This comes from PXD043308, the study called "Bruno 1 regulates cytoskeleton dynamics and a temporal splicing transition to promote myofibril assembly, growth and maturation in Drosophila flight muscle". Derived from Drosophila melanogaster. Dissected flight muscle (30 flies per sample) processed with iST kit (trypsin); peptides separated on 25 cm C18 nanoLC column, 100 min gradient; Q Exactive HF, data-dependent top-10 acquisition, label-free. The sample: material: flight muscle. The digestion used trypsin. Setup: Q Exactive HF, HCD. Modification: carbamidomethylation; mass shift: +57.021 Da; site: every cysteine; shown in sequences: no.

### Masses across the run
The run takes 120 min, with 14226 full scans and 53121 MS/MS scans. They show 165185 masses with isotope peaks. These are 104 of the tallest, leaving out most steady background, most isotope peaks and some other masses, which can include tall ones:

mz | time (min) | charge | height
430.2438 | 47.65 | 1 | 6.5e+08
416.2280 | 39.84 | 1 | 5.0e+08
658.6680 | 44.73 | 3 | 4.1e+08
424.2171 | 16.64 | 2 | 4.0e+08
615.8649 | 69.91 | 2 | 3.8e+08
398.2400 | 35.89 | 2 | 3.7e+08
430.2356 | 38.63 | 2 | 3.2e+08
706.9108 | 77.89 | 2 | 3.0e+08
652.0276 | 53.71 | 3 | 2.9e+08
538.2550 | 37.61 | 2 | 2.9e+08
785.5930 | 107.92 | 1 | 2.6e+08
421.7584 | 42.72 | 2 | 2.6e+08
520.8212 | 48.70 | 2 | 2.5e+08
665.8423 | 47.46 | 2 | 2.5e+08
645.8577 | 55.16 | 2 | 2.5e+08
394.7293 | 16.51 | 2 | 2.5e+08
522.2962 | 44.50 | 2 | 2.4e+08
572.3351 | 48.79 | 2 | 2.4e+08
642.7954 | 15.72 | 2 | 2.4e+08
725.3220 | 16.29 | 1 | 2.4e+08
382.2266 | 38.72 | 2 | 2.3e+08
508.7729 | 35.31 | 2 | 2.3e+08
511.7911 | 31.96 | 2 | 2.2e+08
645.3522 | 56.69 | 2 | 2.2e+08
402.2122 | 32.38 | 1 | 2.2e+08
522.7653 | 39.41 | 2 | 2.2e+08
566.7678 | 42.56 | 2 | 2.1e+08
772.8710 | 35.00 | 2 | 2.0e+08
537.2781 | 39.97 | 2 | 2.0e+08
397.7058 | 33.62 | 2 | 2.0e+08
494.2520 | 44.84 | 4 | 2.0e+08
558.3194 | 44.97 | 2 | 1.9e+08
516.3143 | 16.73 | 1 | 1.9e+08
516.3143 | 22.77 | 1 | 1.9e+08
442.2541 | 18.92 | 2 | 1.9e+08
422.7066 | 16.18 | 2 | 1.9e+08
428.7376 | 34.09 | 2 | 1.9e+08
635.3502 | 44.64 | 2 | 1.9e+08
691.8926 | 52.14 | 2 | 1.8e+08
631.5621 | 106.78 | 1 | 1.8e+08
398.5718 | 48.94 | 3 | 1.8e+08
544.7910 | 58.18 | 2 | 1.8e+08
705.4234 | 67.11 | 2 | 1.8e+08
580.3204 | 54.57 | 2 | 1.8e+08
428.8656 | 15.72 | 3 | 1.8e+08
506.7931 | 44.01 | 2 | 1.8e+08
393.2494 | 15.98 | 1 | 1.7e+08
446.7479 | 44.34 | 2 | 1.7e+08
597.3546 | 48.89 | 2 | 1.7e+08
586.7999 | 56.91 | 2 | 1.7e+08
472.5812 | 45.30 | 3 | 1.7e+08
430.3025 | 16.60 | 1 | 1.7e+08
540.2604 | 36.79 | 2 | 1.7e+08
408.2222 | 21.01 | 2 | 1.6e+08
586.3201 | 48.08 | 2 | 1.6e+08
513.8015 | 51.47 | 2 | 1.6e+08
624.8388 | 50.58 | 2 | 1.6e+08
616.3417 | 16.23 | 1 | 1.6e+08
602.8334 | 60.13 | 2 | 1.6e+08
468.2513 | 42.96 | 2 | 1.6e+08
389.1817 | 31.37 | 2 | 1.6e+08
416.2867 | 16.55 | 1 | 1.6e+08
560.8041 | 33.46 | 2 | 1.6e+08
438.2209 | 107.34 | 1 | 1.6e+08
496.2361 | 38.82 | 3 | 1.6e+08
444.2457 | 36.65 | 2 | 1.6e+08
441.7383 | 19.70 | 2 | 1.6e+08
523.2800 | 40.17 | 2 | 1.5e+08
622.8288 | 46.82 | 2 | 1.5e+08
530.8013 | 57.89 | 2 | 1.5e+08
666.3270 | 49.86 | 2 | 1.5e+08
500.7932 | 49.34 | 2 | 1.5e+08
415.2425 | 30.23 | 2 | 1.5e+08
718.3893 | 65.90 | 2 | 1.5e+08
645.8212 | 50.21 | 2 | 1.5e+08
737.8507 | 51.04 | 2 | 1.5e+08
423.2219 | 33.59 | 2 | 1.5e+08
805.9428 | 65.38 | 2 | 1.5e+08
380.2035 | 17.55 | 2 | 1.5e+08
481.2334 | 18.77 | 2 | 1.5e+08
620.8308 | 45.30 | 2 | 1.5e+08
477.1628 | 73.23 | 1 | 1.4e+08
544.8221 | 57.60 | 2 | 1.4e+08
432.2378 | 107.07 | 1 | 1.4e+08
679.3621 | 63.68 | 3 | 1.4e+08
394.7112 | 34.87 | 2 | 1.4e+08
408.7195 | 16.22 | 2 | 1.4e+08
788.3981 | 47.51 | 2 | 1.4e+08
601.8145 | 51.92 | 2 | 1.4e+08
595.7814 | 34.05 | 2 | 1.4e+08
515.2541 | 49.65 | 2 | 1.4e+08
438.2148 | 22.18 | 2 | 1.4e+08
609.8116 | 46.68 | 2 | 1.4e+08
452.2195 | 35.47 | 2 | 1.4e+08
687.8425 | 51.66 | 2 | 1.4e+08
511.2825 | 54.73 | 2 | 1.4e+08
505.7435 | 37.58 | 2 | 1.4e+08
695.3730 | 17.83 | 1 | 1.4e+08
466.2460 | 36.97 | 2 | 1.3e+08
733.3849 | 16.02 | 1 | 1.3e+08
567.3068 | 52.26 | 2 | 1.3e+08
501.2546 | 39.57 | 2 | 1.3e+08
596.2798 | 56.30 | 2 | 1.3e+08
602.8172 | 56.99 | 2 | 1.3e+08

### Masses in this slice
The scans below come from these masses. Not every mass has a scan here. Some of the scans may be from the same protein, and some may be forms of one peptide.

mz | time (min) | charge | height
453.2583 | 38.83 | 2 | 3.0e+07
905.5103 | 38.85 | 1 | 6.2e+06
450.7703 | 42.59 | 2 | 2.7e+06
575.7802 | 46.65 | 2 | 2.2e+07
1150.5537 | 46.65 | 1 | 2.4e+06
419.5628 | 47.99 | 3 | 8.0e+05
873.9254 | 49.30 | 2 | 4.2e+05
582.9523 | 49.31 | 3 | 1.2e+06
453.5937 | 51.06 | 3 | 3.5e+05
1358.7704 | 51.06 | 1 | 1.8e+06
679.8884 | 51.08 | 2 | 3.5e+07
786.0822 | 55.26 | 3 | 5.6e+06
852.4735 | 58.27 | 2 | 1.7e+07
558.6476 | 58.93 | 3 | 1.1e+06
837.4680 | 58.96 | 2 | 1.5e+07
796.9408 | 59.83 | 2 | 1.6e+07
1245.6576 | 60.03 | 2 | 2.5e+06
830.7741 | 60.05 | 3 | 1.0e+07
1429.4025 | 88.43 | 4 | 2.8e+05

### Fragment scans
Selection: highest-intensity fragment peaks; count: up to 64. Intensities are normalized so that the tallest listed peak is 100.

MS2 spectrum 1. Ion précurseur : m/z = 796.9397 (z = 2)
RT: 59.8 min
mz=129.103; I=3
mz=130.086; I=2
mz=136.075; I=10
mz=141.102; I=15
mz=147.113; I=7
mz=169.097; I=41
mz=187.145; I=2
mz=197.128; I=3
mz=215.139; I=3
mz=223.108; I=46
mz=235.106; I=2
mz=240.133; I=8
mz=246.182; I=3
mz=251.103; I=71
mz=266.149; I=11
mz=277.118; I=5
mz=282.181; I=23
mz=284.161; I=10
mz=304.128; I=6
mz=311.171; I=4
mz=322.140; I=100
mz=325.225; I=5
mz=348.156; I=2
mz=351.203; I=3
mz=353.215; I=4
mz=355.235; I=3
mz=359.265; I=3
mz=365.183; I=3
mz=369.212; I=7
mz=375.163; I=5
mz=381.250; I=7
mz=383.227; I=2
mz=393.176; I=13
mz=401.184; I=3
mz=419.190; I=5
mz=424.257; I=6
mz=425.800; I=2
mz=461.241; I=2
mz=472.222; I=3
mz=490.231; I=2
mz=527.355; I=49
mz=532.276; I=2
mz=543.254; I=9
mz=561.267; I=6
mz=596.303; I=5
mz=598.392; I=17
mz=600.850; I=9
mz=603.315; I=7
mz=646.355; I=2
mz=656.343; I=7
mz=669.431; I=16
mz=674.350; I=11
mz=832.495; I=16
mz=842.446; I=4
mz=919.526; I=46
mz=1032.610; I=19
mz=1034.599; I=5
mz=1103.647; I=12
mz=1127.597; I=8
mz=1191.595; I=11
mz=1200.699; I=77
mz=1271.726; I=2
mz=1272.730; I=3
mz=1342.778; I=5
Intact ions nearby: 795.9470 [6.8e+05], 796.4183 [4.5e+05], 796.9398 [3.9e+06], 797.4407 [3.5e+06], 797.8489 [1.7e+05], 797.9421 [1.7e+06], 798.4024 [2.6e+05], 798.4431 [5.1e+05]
Fragment matches:
m/z 147.113: y1+ +K
m/z 246.182: y2+ +V
m/z 359.265: y3+ +L
m/z 527.355: y5+ +PA
m/z 598.392: y6+ +A
m/z 669.431: y7+ +A
m/z 832.495: y8+ +Y
m/z 919.526: y9+ +S
m/z 1032.610: y10+ +I
m/z 1103.647: y11+ +A
m/z 1200.699: y12+ +P
m/z 600.850: y12++
m/z 1271.726: y13+ +A
m/z 1342.778: y14+ +A
m/z 251.103: b2+ +SY
m/z 322.140: b3+ +A
m/z 393.176: b4+ +A
m/z 490.231: b5+ +P
m/z 561.267: b6+ +A
m/z 674.350: b7+ +I
m/z 129.103: y1-H2O+
m/z 130.086: y1-NH3+
m/z 304.128: b3-H2O+
m/z 375.163: b4-H2O+
m/z 472.222: b5-H2O+
m/z 543.254: b6-H2O+
m/z 656.343: b7-H2O+
m/z 223.108: a2+
m/z 365.183: a4+
m/z 646.355: a7+
m/z 141.102: int. AP-CO
m/z 169.097: int. AP
m/z 235.106: int. YA
m/z 240.133: int. AAP
m/z 282.181: int. PAI
m/z 311.171: int. AAPA
m/z 369.212: int. PAIS
m/z 381.250: int. PALV
m/z 532.276: int. PAISY
m/z 603.315: int. PAISYA
m/z 136.075: immonium Y
m/z 1272.730: y13+ M+1
Peptide call: SYAAPAISYAAPALVK
P(correct): 0.99
From: Cuticle protein 16.5-like (CG13504, Q9W287)

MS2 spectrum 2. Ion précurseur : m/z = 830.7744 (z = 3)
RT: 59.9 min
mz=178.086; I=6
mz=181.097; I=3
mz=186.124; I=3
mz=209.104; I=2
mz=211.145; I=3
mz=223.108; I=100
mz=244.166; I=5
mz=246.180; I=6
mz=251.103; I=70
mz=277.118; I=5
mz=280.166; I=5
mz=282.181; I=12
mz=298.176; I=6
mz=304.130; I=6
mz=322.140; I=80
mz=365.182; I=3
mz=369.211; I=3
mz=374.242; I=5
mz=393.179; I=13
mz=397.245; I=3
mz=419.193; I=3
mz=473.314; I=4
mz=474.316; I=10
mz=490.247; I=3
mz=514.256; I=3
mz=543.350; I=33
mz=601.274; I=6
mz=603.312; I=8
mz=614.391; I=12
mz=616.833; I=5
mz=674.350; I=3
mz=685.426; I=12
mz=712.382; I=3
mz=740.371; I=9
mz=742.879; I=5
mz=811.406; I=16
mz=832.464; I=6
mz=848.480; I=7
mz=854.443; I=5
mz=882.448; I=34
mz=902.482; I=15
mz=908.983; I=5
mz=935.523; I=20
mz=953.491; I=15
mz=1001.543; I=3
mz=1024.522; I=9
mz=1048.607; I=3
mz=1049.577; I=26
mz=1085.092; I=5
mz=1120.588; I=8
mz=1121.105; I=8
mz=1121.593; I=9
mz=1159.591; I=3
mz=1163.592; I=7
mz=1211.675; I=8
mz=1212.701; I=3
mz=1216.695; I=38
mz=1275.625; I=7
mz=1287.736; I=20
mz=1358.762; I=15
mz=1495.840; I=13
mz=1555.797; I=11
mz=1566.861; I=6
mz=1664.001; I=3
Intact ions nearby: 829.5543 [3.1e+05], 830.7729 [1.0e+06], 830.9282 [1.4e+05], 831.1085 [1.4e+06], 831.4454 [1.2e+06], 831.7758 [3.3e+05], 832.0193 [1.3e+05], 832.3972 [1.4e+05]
Fragment matches:
m/z 246.180: y2+ +VK
m/z 543.350: y5+ +PTV
m/z 614.391: y6+ +A
m/z 685.426: y7+ +A
m/z 848.480: y8+ +Y
m/z 935.523: y9+ +S
m/z 1048.607: y10+ +I
m/z 1216.695: y12+ +PA
m/z 1287.736: y13+ +A
m/z 1358.762: y14+ +A
m/z 1495.840: y15+ +H
m/z 1566.861: y16+ +A
m/z 908.983: y18++ +SY
m/z 1049.577: y21++ +PAI
m/z 1085.092: y22++ +A
m/z 251.103: b2+ +SY
m/z 322.140: b3+ +A
m/z 393.179: b4+ +A
m/z 674.350: b7+ +PAI
m/z 1555.797: b16+
m/z 304.130: b3-H2O+
m/z 1163.592: b24-H2O++
m/z 223.108: a2+
m/z 365.182: a4+
m/z 209.104: int. AH
m/z 280.166: int. PTV-H2O
m/z 282.181: int. PAI
m/z 298.176: int. PTV
m/z 369.211: int. PAIS
m/z 397.245: int. PTVV
m/z 603.312: int. PAISYA
Peptide call: SYAAPAISYAHAAPAISYAAPTVVK
P(correct): 0.99
From: Cuticle protein 16.5-like (CG13504, Q9W287)

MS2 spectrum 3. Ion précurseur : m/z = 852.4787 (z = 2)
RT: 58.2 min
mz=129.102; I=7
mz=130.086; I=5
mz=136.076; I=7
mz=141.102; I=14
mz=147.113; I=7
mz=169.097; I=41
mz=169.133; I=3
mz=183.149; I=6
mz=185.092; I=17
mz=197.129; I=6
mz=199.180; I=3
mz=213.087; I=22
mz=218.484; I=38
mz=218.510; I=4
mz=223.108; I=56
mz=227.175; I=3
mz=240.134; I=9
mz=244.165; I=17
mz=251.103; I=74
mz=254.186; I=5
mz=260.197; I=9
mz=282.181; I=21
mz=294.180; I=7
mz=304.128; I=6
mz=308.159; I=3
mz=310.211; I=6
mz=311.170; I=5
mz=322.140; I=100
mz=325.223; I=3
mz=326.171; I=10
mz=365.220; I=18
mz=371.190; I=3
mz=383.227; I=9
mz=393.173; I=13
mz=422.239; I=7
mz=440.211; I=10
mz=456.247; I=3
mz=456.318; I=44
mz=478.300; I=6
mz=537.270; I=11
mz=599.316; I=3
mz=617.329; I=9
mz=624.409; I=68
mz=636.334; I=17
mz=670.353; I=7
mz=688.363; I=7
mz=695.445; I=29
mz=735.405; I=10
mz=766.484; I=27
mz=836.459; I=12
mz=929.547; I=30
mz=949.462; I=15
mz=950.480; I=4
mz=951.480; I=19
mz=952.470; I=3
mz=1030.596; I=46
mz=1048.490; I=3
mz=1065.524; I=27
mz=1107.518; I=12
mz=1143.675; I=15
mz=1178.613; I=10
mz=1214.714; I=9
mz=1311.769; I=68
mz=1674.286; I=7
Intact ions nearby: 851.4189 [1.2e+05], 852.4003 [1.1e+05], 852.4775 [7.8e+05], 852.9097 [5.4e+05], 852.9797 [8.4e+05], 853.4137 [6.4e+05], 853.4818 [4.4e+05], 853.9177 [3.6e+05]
Fragment matches:
m/z 147.113: y1+ +K
m/z 260.197: y2+ +I
m/z 456.318: y4+ +PV
m/z 624.409: y6+ +PA
m/z 695.445: y7+ +A
m/z 766.484: y8+ +A
m/z 929.547: y9+ +Y
m/z 1030.596: y10+ +T
m/z 1143.675: y11+ +I
m/z 1214.714: y12+ +A
m/z 1311.769: y13+ +P
m/z 251.103: b2+ +SY
m/z 322.140: b3+ +A
m/z 393.173: b4+ +A
m/z 129.102: y1-H2O+
m/z 130.086: y1-NH3+
m/z 304.128: b3-H2O+
m/z 223.108: a2+
m/z 141.102: int. AP-CO
m/z 169.097: int. AP
m/z 169.133: int. PV-CO
m/z 197.129: int. PV
m/z 240.134: int. AAP
m/z 282.181: int. PAI
m/z 310.211: int. PVI
m/z 311.170: int. AAPA
m/z 365.220: int. PAPV
m/z 383.227: int. PAIT
m/z 478.300: int. PAPVI
m/z 617.329: int. PAITYA
m/z 136.076: immonium Y
Peptide call: SYAAPAITYAAPAPVIK
P(correct): 0.90
From: Cuticle protein 16.5-like (CG13504, Q9W287)

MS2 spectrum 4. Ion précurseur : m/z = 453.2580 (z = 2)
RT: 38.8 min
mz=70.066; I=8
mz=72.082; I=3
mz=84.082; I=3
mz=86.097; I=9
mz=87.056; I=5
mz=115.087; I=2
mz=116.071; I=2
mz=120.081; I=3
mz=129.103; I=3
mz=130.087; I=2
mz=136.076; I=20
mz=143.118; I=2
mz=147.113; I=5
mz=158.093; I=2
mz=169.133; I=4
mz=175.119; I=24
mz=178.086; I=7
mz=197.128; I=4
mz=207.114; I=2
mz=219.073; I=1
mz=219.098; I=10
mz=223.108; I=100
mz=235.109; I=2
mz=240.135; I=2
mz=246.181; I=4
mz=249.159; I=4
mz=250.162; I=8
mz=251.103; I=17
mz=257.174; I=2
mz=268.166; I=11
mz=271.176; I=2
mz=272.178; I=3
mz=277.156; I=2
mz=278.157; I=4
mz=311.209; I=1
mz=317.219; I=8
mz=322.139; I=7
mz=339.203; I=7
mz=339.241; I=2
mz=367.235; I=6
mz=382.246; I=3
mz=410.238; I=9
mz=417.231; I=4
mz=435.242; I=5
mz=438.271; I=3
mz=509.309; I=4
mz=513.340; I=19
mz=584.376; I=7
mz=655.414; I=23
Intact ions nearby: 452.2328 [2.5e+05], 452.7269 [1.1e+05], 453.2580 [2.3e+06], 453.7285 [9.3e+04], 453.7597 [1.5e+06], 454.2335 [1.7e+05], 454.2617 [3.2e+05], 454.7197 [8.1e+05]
Fragment matches:
m/z 147.113: y1+ +K
m/z 246.181: y2+ +V
m/z 317.219: y3+ +A
m/z 513.340: y5+ +PV
m/z 257.174: y5++
m/z 584.376: y6+ +A
m/z 655.414: y7+ +A
m/z 251.103: b2+ +SY
m/z 322.139: b3+ +A
m/z 129.103: y1-H2O+
m/z 130.087: y1-NH3+
m/z 223.108: a2+
m/z 169.133: int. PV-CO
m/z 197.128: int. PV
m/z 207.114: int. YA-CO
m/z 235.109: int. YA
m/z 240.135: int. AAP
m/z 268.166: int. APV
m/z 339.203: int. AAPV
m/z 367.235: int. PVAV
m/z 70.066: immonium P
m/z 72.082: immonium V
m/z 84.082: immonium K-NH3
m/z 136.076: immonium Y
Peptide call: SYAAPVAVK
P(correct): 0.99
From: Cuticle protein 16.5-like (CG13504, Q9W287)

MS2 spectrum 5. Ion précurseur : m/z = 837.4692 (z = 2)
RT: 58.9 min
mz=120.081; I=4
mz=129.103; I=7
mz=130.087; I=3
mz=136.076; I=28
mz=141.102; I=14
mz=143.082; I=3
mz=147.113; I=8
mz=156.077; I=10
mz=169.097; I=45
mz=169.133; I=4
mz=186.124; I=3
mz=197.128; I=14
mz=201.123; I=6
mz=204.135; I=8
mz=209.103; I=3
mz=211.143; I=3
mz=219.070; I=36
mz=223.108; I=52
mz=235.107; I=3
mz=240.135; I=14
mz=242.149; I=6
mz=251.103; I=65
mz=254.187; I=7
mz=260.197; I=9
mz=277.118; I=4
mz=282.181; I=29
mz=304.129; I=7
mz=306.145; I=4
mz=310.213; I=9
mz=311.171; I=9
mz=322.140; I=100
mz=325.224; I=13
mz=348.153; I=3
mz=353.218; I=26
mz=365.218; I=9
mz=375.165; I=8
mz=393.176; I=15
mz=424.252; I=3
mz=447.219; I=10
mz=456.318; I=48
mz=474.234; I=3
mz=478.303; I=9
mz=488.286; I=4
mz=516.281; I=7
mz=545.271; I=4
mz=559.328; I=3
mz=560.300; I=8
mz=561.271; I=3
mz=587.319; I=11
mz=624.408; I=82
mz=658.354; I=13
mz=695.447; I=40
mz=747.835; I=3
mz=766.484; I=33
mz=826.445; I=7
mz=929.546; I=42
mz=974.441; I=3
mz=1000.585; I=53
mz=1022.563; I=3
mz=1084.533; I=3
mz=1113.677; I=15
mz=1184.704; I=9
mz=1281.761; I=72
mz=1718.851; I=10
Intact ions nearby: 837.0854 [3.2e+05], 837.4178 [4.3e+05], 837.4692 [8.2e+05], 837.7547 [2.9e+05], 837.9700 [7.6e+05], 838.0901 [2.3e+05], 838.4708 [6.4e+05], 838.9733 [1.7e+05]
Fragment matches:
m/z 147.113: y1+ +K
m/z 260.197: y2+ +I
m/z 456.318: y4+ +PV
m/z 624.408: y6+ +PA
m/z 695.447: y7+ +A
m/z 766.484: y8+ +A
m/z 929.546: y9+ +Y
m/z 1000.585: y10+ +A
m/z 1113.677: y11+ +I
m/z 1184.704: y12+ +A
m/z 1281.761: y13+ +P
m/z 251.103: b2+ +SY
m/z 322.140: b3+ +A
m/z 393.176: b4+ +A
m/z 561.271: b6+ +PA
m/z 129.103: y1-H2O+
m/z 130.087: y1-NH3+
m/z 304.129: b3-H2O+
m/z 375.165: b4-H2O+
m/z 223.108: a2+
m/z 141.102: int. AP-CO
m/z 143.082: int. AA
m/z 169.097: int. AP
m/z 169.133: int. PV-CO
m/z 197.128: int. PV
m/z 235.107: int. YA
m/z 240.135: int. AAP
m/z 282.181: int. PAI
m/z 306.145: int. YAA
m/z 310.213: int. PVI
m/z 311.171: int. AAPA
m/z 353.218: int. APAI
m/z 365.218: int. PAPV
m/z 478.303: int. PAPVI
m/z 516.281: int. PAIAY
m/z 587.319: int. PAIAYA
m/z 136.076: immonium Y
Peptide call: SYAAPAIAYAAPAPVIK
P(correct): 0.99
From: Cuticle protein 16.5-like (CG13504, Q9W287)

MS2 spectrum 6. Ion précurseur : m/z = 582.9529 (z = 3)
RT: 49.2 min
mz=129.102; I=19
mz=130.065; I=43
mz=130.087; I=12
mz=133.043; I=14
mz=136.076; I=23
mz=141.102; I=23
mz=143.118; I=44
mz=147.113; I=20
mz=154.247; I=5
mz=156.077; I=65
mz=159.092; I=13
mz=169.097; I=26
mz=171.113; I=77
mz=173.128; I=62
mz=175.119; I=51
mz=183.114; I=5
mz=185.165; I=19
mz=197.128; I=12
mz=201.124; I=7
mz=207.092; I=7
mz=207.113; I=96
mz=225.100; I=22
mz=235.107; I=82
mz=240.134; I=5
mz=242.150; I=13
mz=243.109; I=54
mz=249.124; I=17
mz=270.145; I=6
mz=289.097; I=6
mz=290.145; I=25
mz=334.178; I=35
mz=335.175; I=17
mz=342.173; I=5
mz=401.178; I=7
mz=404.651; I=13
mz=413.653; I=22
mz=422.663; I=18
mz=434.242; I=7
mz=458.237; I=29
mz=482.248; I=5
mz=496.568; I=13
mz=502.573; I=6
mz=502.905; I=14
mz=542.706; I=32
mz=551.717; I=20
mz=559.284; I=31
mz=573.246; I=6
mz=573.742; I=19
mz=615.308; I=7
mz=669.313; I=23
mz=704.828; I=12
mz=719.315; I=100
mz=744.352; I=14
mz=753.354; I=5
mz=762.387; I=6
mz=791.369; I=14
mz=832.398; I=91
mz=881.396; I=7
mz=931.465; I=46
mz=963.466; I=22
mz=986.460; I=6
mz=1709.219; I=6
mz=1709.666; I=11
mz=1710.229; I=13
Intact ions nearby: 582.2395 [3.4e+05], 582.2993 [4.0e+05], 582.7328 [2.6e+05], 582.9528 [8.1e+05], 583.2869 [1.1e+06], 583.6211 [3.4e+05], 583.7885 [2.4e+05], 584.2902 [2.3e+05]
Fragment matches:
m/z 156.077: y1+ +H
m/z 243.109: y2+ +S
m/z 342.173: y3+ +V
m/z 615.308: y6+ +SSV
m/z 762.387: y7+ +F
m/z 986.460: y9+ +SH
m/z 669.313: y12++ +TSY
m/z 704.828: y13++ +A
m/z 753.354: y14++ +P
m/z 502.573: y14+++
m/z 171.113: b2+ +VA
m/z 242.150: b3+ +A
m/z 225.100: y2-H2O+
m/z 744.352: y14-H2O++
m/z 143.118: a2+
m/z 240.134: int. AAP
m/z 270.145: int. PAT
m/z 136.076: immonium Y
Peptide call: VAAPATSYSHFSSVVSH
P(correct): 0.99
From: Cuticle protein 16.5-like (CG13504, Q9W287)

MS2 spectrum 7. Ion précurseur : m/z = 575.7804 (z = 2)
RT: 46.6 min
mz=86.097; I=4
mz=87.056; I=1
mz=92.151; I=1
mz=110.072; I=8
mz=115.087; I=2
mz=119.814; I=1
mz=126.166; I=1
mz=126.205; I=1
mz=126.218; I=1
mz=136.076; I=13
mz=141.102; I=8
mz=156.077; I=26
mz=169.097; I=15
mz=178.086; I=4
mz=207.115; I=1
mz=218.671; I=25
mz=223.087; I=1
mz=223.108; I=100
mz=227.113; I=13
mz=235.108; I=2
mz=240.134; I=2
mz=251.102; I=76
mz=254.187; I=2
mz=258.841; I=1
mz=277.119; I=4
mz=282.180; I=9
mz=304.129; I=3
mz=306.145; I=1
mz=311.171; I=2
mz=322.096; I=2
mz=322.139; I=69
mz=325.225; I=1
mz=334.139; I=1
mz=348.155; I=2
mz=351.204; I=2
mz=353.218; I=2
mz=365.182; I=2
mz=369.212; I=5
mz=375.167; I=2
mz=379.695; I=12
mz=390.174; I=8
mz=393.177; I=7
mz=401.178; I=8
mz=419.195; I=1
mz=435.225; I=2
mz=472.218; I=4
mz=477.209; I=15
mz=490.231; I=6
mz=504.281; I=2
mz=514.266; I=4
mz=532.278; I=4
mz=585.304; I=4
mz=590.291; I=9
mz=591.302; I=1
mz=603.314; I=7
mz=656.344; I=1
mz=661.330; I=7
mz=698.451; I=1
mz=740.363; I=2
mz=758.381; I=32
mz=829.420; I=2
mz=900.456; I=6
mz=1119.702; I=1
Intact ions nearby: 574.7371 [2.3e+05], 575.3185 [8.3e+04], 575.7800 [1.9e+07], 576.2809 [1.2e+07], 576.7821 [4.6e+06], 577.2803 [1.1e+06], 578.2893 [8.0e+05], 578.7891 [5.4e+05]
Relative to scan 2, this peptide measures about 1339.76 Da lighter. Shared peaks include scan 2's b2+, b3+ and b4+. Moved by the same mass, divided by the ion's charge: scan 2's y16+ to 227.113 (y2+ here), y21++ to 379.695 (y7++ here).
Fragment matches:
m/z 156.077: y1+ +H
m/z 227.113: y2+ +A
m/z 390.174: y3+ +Y
m/z 477.209: y4+ +S
m/z 590.291: y5+ +I
m/z 661.330: y6+ +A
m/z 758.381: y7+ +P
m/z 379.695: y7++
m/z 829.420: y8+ +A
m/z 900.456: y9+ +A
m/z 251.102: b2+ +SY
m/z 322.139: b3+ +A
m/z 393.177: b4+ +A
m/z 490.231: b5+ +P
m/z 304.129: b3-H2O+
m/z 375.167: b4-H2O+
m/z 472.218: b5-H2O+
m/z 656.344: b7-H2O+
m/z 223.108: a2+
m/z 365.182: a4+
m/z 141.102: int. AP-CO
m/z 169.097: int. AP
m/z 207.115: int. YA-CO
m/z 235.108: int. YA
m/z 240.134: int. AAP
m/z 282.180: int. PAI
m/z 306.145: int. YAA
m/z 311.171: int. AAPA
m/z 353.218: int. APAI
m/z 369.212: int. PAIS
m/z 435.225: int. AISY
m/z 532.278: int. PAISY
m/z 603.314: int. PAISYA
m/z 86.097: immonium L/I
m/z 110.072: immonium H
m/z 136.076: immonium Y
Peptide call: SYAAPAISYAH
P(correct): 0.99
From: Cuticle protein 16.5-like (CG13504, Q9W287)

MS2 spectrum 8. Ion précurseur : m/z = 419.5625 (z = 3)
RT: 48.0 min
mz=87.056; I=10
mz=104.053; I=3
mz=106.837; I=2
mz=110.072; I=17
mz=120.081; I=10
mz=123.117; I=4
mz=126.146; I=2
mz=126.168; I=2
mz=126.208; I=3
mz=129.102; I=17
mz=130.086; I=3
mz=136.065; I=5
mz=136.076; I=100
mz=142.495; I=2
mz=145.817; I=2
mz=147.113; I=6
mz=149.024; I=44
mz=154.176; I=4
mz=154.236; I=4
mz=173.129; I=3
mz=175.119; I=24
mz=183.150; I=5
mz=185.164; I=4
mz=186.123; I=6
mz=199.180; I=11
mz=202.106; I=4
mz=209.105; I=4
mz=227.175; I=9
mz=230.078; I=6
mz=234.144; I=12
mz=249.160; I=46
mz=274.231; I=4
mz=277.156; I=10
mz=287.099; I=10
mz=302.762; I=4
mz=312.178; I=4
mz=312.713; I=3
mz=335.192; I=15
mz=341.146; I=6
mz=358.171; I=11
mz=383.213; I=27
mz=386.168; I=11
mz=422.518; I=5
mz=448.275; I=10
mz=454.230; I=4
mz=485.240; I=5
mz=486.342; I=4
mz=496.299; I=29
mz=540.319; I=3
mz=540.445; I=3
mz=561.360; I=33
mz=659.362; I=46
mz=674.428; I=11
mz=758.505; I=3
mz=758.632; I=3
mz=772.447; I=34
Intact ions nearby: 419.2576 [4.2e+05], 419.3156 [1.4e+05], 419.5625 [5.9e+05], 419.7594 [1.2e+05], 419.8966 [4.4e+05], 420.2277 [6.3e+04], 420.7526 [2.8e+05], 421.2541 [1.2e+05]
Fragment matches:
m/z 175.119: y1+ +R
m/z 312.178: y2+ +H
m/z 383.213: y3+ +A
m/z 496.299: y4+ +L
m/z 659.362: y5+ +Y
m/z 772.447: y6+ +L
m/z 386.168: b4+
m/z 485.240: b5+ +V
m/z 129.102: a2+
m/z 358.171: a4+
m/z 209.105: int. AH
m/z 230.078: int. DN
m/z 249.160: int. LY-CO
m/z 277.156: int. LY
m/z 287.099: int. GDN
m/z 87.056: immonium N
m/z 110.072: immonium H
m/z 136.076: immonium Y
Peptide call: VGDNVLYLAHR
P(correct): 0.99
From: Adrenodoxin-like protein 1, mitochondrial (Fdx1, P37193)

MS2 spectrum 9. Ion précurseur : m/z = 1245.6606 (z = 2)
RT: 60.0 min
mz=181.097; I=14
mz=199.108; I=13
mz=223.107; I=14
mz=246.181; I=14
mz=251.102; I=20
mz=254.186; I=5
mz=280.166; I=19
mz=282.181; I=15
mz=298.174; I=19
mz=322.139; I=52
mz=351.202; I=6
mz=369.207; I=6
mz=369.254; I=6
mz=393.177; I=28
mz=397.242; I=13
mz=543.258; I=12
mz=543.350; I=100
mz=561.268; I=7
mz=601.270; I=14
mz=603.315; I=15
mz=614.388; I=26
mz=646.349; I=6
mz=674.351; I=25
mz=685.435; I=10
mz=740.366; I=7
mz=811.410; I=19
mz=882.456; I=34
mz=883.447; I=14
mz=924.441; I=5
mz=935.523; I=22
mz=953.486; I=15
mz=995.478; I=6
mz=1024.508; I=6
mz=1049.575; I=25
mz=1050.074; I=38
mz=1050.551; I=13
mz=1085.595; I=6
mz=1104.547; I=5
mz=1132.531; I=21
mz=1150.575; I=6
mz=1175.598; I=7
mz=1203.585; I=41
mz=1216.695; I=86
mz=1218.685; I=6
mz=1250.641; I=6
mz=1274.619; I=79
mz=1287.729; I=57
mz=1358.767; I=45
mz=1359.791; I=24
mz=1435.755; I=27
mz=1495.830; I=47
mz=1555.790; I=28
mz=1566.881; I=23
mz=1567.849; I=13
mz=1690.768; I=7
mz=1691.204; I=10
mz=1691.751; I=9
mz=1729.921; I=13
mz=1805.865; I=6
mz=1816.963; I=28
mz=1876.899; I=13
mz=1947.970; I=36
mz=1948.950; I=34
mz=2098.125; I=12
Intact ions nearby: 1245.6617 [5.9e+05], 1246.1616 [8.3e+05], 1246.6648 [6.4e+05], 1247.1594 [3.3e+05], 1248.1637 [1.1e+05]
Same neutral mass as scan 2, in a different charge state and at about the same time. The peaks in common include scan 2's y7+, y9+, y12+, y13+, y14+, y15+, y16+ and y21++.
Fragment matches:
m/z 246.181: y2+ +VK
m/z 543.350: y5+ +PTV
m/z 614.388: y6+ +A
m/z 685.435: y7+ +A
m/z 935.523: y9+ +SY
m/z 1216.695: y12+ +PAI
m/z 1287.729: y13+ +A
m/z 1358.767: y14+ +A
m/z 1495.830: y15+ +H
m/z 1566.881: y16+ +A
m/z 1729.921: y17+ +Y
m/z 1816.963: y18+ +S
m/z 2098.125: y21+ +PAI
m/z 1049.575: y21++
m/z 251.102: b2+ +SY
m/z 322.139: b3+ +A
m/z 393.177: b4+ +A
m/z 561.268: b6+ +PA
m/z 674.351: b7+ +I
m/z 924.441: b9+ +SY
m/z 995.478: b10+ +A
m/z 1132.531: b11+ +H
m/z 1203.585: b12+ +A
m/z 1274.619: b13+ +A
m/z 1555.790: b16+ +PAI
m/z 1805.865: b18+ +SY
m/z 1876.899: b19+ +A
m/z 1947.970: b20+ +A
m/z 543.258: b6-H2O+
m/z 223.107: a2+
m/z 1104.547: a11+
m/z 181.097: int. PT-H2O
m/z 199.108: int. PT
m/z 280.166: int. PTV-H2O
m/z 282.181: int. PAI
m/z 298.174: int. PTV
m/z 397.242: int. PTVV
m/z 603.315: int. PAISYA
m/z 1050.074: y21++ M+1
Peptide call: SYAAPAISYAHAAPAISYAAPTVVK
P(correct): 0.99
From: Cuticle protein 16.5-like (CG13504, Q9W287)

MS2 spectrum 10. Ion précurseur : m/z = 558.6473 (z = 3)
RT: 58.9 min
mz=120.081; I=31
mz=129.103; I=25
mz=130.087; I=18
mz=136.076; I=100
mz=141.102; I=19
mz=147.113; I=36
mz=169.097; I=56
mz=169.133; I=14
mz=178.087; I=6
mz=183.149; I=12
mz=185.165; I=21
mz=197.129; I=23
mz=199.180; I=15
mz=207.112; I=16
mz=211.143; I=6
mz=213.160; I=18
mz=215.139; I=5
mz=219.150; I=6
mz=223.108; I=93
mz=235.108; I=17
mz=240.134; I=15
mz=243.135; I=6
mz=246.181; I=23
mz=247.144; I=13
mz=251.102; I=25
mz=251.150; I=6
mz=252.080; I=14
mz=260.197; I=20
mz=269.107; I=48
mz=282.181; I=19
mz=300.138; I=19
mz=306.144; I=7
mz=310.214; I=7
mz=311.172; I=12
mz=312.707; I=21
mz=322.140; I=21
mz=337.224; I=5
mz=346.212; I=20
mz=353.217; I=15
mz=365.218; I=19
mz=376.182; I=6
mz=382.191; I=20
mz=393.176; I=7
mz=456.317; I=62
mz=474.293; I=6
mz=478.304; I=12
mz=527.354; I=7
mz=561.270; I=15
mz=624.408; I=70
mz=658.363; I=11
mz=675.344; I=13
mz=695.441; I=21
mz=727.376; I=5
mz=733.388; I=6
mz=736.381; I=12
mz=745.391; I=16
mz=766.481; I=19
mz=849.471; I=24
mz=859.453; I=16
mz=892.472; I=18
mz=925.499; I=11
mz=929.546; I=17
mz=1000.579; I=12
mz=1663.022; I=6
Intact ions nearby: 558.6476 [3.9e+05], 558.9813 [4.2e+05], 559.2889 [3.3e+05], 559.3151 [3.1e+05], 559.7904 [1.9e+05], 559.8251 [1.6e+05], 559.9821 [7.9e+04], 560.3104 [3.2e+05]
The same neutral mass as scan 5, in a different charge state and at about the same time. Shared peaks include that scan's y1+, y2+, y4+, y6+, y7+, y8+, y9+ and y10+.
Fragment matches:
m/z 147.113: y1+ +K
m/z 260.197: y2+ +I
m/z 456.317: y4+ +PV
m/z 527.354: y5+ +A
m/z 624.408: y6+ +P
m/z 312.707: y6++
m/z 695.441: y7+ +A
m/z 766.481: y8+ +A
m/z 929.546: y9+ +Y
m/z 1000.579: y10+ +A
m/z 251.102: b2+ +SY
m/z 322.140: b3+ +A
m/z 393.176: b4+ +A
m/z 561.270: b6+ +PA
m/z 745.391: b8+ +IA
m/z 129.103: y1-H2O+
m/z 130.087: y1-NH3+
m/z 727.376: b8-H2O+
m/z 223.108: a2+
m/z 141.102: int. AP-CO
m/z 169.097: int. AP
m/z 169.133: int. PV-CO
m/z 185.165: int. VI-CO
m/z 197.129: int. PV
m/z 207.112: int. YA-CO
m/z 213.160: int. VI
m/z 235.108: int. YA
m/z 240.134: int. AAP
m/z 282.181: int. PAI
m/z 306.144: int. YAA
m/z 310.214: int. PVI
m/z 311.172: int. AAPA
m/z 353.217: int. APAI
m/z 365.218: int. PAPV
m/z 478.304: int. PAPVI
m/z 136.076: immonium Y
Peptide call: SYAAPAIAYAAPAPVIK
P(correct): 0.99
From: Cuticle protein 16.5-like (CG13504, Q9W287)

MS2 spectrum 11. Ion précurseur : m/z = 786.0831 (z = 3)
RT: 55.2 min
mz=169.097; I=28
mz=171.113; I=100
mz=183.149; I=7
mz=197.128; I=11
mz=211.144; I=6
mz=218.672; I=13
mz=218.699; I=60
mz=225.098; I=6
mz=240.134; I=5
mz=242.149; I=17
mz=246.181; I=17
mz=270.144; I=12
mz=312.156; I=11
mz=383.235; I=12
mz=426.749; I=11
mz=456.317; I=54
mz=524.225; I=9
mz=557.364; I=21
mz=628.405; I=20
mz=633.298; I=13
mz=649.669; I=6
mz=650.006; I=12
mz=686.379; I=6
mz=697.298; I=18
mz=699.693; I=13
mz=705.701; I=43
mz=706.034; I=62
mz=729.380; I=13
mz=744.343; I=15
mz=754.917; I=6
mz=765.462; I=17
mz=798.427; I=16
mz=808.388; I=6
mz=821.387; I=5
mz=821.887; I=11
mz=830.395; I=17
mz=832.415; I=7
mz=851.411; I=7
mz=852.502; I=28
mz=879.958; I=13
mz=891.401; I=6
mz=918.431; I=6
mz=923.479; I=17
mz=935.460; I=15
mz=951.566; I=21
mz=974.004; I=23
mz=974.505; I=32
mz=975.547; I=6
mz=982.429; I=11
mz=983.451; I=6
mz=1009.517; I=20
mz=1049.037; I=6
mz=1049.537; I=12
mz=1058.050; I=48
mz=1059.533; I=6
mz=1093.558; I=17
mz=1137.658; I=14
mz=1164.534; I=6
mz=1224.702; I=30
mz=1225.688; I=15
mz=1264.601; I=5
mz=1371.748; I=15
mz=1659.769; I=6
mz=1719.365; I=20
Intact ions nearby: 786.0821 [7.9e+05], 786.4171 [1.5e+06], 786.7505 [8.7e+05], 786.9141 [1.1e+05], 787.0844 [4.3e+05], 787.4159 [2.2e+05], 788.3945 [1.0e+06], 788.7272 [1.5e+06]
Against scan 6, the neutral mass is about 609.39 Da heavier. Recurring here: scan 6's b2+ and b3+. Moved by the same mass: scan 6's y1+ to 765.462 (y7+ here), y2+ to 852.502 (y8+ here), y3+ to 951.566 (y9+ here), y6+ to 1224.702 (y12+ here), y7+ to 1371.748 (y13+ here).
Fragment matches:
m/z 246.181: y2+ +VK
m/z 456.317: y4+ +PI
m/z 557.364: y5+ +T
m/z 628.405: y6+ +A
m/z 765.462: y7+ +H
m/z 383.235: y7++
m/z 852.502: y8+ +S
m/z 426.749: y8++
m/z 951.566: y9+ +V
m/z 1137.658: y11+ +SV
m/z 1224.702: y12+ +S
m/z 1371.748: y13+ +F
m/z 686.379: y13++
m/z 754.917: y14++ +H
m/z 798.427: y15++ +S
m/z 879.958: y16++ +Y
m/z 923.479: y17++ +S
m/z 974.004: y18++ +T
m/z 1009.517: y19++ +A
m/z 1058.050: y20++ +P
m/z 705.701: y20+++
m/z 1093.558: y21++ +A
m/z 729.380: y21+++
m/z 171.113: b2+ +VA
m/z 242.149: b3+ +A
m/z 1049.037: y20-H2O++
m/z 1049.537: y20-NH3++
m/z 830.395: b9-H2O+
m/z 169.097: int. AP
m/z 183.149: int. PI-CO
m/z 211.144: int. PI
m/z 225.098: int. SH
m/z 240.134: int. AAP
m/z 270.144: int. PAT
m/z 706.034: y20+++ M+1
m/z 974.505: y18++ M+1
Peptide call: VAAPATSYSHFSSVVSHATPIVK
P(correct): 0.99
From: Cuticle protein 16.5-like (CG13504, Q9W287)

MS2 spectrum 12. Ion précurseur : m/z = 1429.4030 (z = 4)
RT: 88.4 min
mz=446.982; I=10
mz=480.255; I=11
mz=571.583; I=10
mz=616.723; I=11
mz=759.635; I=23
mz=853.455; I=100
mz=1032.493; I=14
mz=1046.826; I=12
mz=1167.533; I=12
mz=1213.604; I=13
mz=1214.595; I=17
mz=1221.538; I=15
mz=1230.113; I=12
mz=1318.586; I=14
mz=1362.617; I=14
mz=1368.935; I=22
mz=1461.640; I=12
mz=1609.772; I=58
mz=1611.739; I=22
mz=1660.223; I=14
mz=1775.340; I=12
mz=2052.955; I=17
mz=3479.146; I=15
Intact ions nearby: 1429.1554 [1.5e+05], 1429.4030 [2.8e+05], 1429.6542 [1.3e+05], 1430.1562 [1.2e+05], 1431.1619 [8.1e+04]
Fragment matches: none made
Peptide call: not identified

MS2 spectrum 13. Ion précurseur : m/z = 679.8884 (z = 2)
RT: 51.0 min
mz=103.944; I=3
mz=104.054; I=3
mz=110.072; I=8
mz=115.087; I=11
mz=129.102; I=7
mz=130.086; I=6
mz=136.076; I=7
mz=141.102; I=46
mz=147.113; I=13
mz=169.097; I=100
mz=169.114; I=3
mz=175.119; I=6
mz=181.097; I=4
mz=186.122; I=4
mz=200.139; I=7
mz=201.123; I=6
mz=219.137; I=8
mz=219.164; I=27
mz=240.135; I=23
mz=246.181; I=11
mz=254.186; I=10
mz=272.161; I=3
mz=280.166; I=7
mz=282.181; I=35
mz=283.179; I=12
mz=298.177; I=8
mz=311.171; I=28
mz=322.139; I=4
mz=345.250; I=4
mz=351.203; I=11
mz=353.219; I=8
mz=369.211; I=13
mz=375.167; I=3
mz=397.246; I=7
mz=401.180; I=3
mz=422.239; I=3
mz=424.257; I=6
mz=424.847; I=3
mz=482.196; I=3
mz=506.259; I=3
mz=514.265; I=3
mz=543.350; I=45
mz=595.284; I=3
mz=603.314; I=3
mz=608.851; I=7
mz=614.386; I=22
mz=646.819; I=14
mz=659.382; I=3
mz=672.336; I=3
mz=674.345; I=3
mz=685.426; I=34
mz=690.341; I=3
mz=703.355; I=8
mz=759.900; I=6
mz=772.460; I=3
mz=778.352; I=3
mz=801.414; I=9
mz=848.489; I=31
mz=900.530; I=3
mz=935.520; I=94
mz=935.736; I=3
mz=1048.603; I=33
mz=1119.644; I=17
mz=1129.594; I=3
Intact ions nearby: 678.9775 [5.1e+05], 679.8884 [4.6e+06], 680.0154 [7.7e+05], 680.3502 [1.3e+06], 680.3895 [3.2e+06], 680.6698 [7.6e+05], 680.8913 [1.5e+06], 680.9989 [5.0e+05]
Relative to scan 2, the neutral mass is about 1131.54 Da lighter. Shared peaks include scan 2's y2+, y5+, y6+, y7+, y8+, y9+ and y10+. Shifted by that mass: that scan's b16+ to 424.257 (b5+ here).
Fragment matches:
m/z 147.113: y1+ +K
m/z 246.181: y2+ +V
m/z 345.250: y3+ +V
m/z 543.350: y5+ +PT
m/z 614.386: y6+ +A
m/z 685.426: y7+ +A
m/z 848.489: y8+ +Y
m/z 935.520: y9+ +S
m/z 1048.603: y10+ +I
m/z 1119.644: y11+ +A
m/z 608.851: y12++ +P
m/z 240.135: b3+ +AAP
m/z 311.171: b4+ +A
m/z 424.257: b5+ +I
m/z 674.345: b7+ +SY
m/z 129.102: y1-H2O+
m/z 130.086: y1-NH3+
m/z 115.087: a2+
m/z 283.179: a4+
m/z 141.102: int. AP-CO
m/z 169.097: int. AP
m/z 201.123: int. IS
m/z 272.161: int. AIS
m/z 280.166: int. PTV-H2O
m/z 282.181: int. PAI
m/z 298.177: int. PTV
m/z 322.139: int. SYA
m/z 353.219: int. APAI
m/z 369.211: int. PAIS
m/z 397.246: int. PTVV
m/z 603.314: int. PAISYA
m/z 136.076: immonium Y
Peptide call: AAPAISYAAPTVVK
P(correct): 0.99
From: Cuticle protein 16.5-like (CG13504, Q9W287)

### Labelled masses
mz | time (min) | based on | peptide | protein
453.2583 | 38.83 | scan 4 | SYAAPVAVK | Cuticle protein 16.5-like (Q9W287)
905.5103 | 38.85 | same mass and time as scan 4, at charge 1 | SYAAPVAVK | Cuticle protein 16.5-like (Q9W287)
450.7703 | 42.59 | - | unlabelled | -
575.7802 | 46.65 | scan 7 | SYAAPAISYAH | Cuticle protein 16.5-like (Q9W287)
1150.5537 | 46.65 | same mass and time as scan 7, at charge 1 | SYAAPAISYAH | Cuticle protein 16.5-like (Q9W287)
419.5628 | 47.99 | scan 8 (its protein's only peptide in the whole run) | VGDNVLYLAHR | Fdx1 (rests on one peptide)
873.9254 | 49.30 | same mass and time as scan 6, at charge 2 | VAAPATSYSHFSSVVSH | Cuticle protein 16.5-like (Q9W287)
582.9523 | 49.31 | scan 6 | VAAPATSYSHFSSVVSH | Cuticle protein 16.5-like (Q9W287)
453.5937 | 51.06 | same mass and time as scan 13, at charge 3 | AAPAISYAAPTVVK | Cuticle protein 16.5-like (Q9W287)
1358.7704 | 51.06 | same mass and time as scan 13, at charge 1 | AAPAISYAAPTVVK | Cuticle protein 16.5-like (Q9W287)
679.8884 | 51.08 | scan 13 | AAPAISYAAPTVVK | Cuticle protein 16.5-like (Q9W287)
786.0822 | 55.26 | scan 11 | VAAPATSYSHFSSVVSHATPIVK | Cuticle protein 16.5-like (Q9W287)
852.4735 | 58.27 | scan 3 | SYAAPAITYAAPAPVIK | Cuticle protein 16.5-like (Q9W287)
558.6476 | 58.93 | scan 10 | SYAAPAIAYAAPAPVIK | Cuticle protein 16.5-like (Q9W287)
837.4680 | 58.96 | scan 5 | SYAAPAIAYAAPAPVIK | Cuticle protein 16.5-like (Q9W287)
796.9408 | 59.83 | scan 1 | SYAAPAISYAAPALVK | Cuticle protein 16.5-like (Q9W287)
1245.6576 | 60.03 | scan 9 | SYAAPAISYAHAAPAISYAAPTVVK | Cuticle protein 16.5-like (Q9W287)
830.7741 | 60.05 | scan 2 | SYAAPAISYAHAAPAISYAAPTVVK | Cuticle protein 16.5-like (Q9W287)
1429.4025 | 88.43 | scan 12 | unlabelled | -

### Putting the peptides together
- Scans 1, 2, 3, 4, 5, 6, 7, 9, 10, 11 and 13: 9 peptides of Cuticle protein 16.5-like (CG13504, Q9W287). These scans cover residues 71-161 and 187-202 of its 217 residues.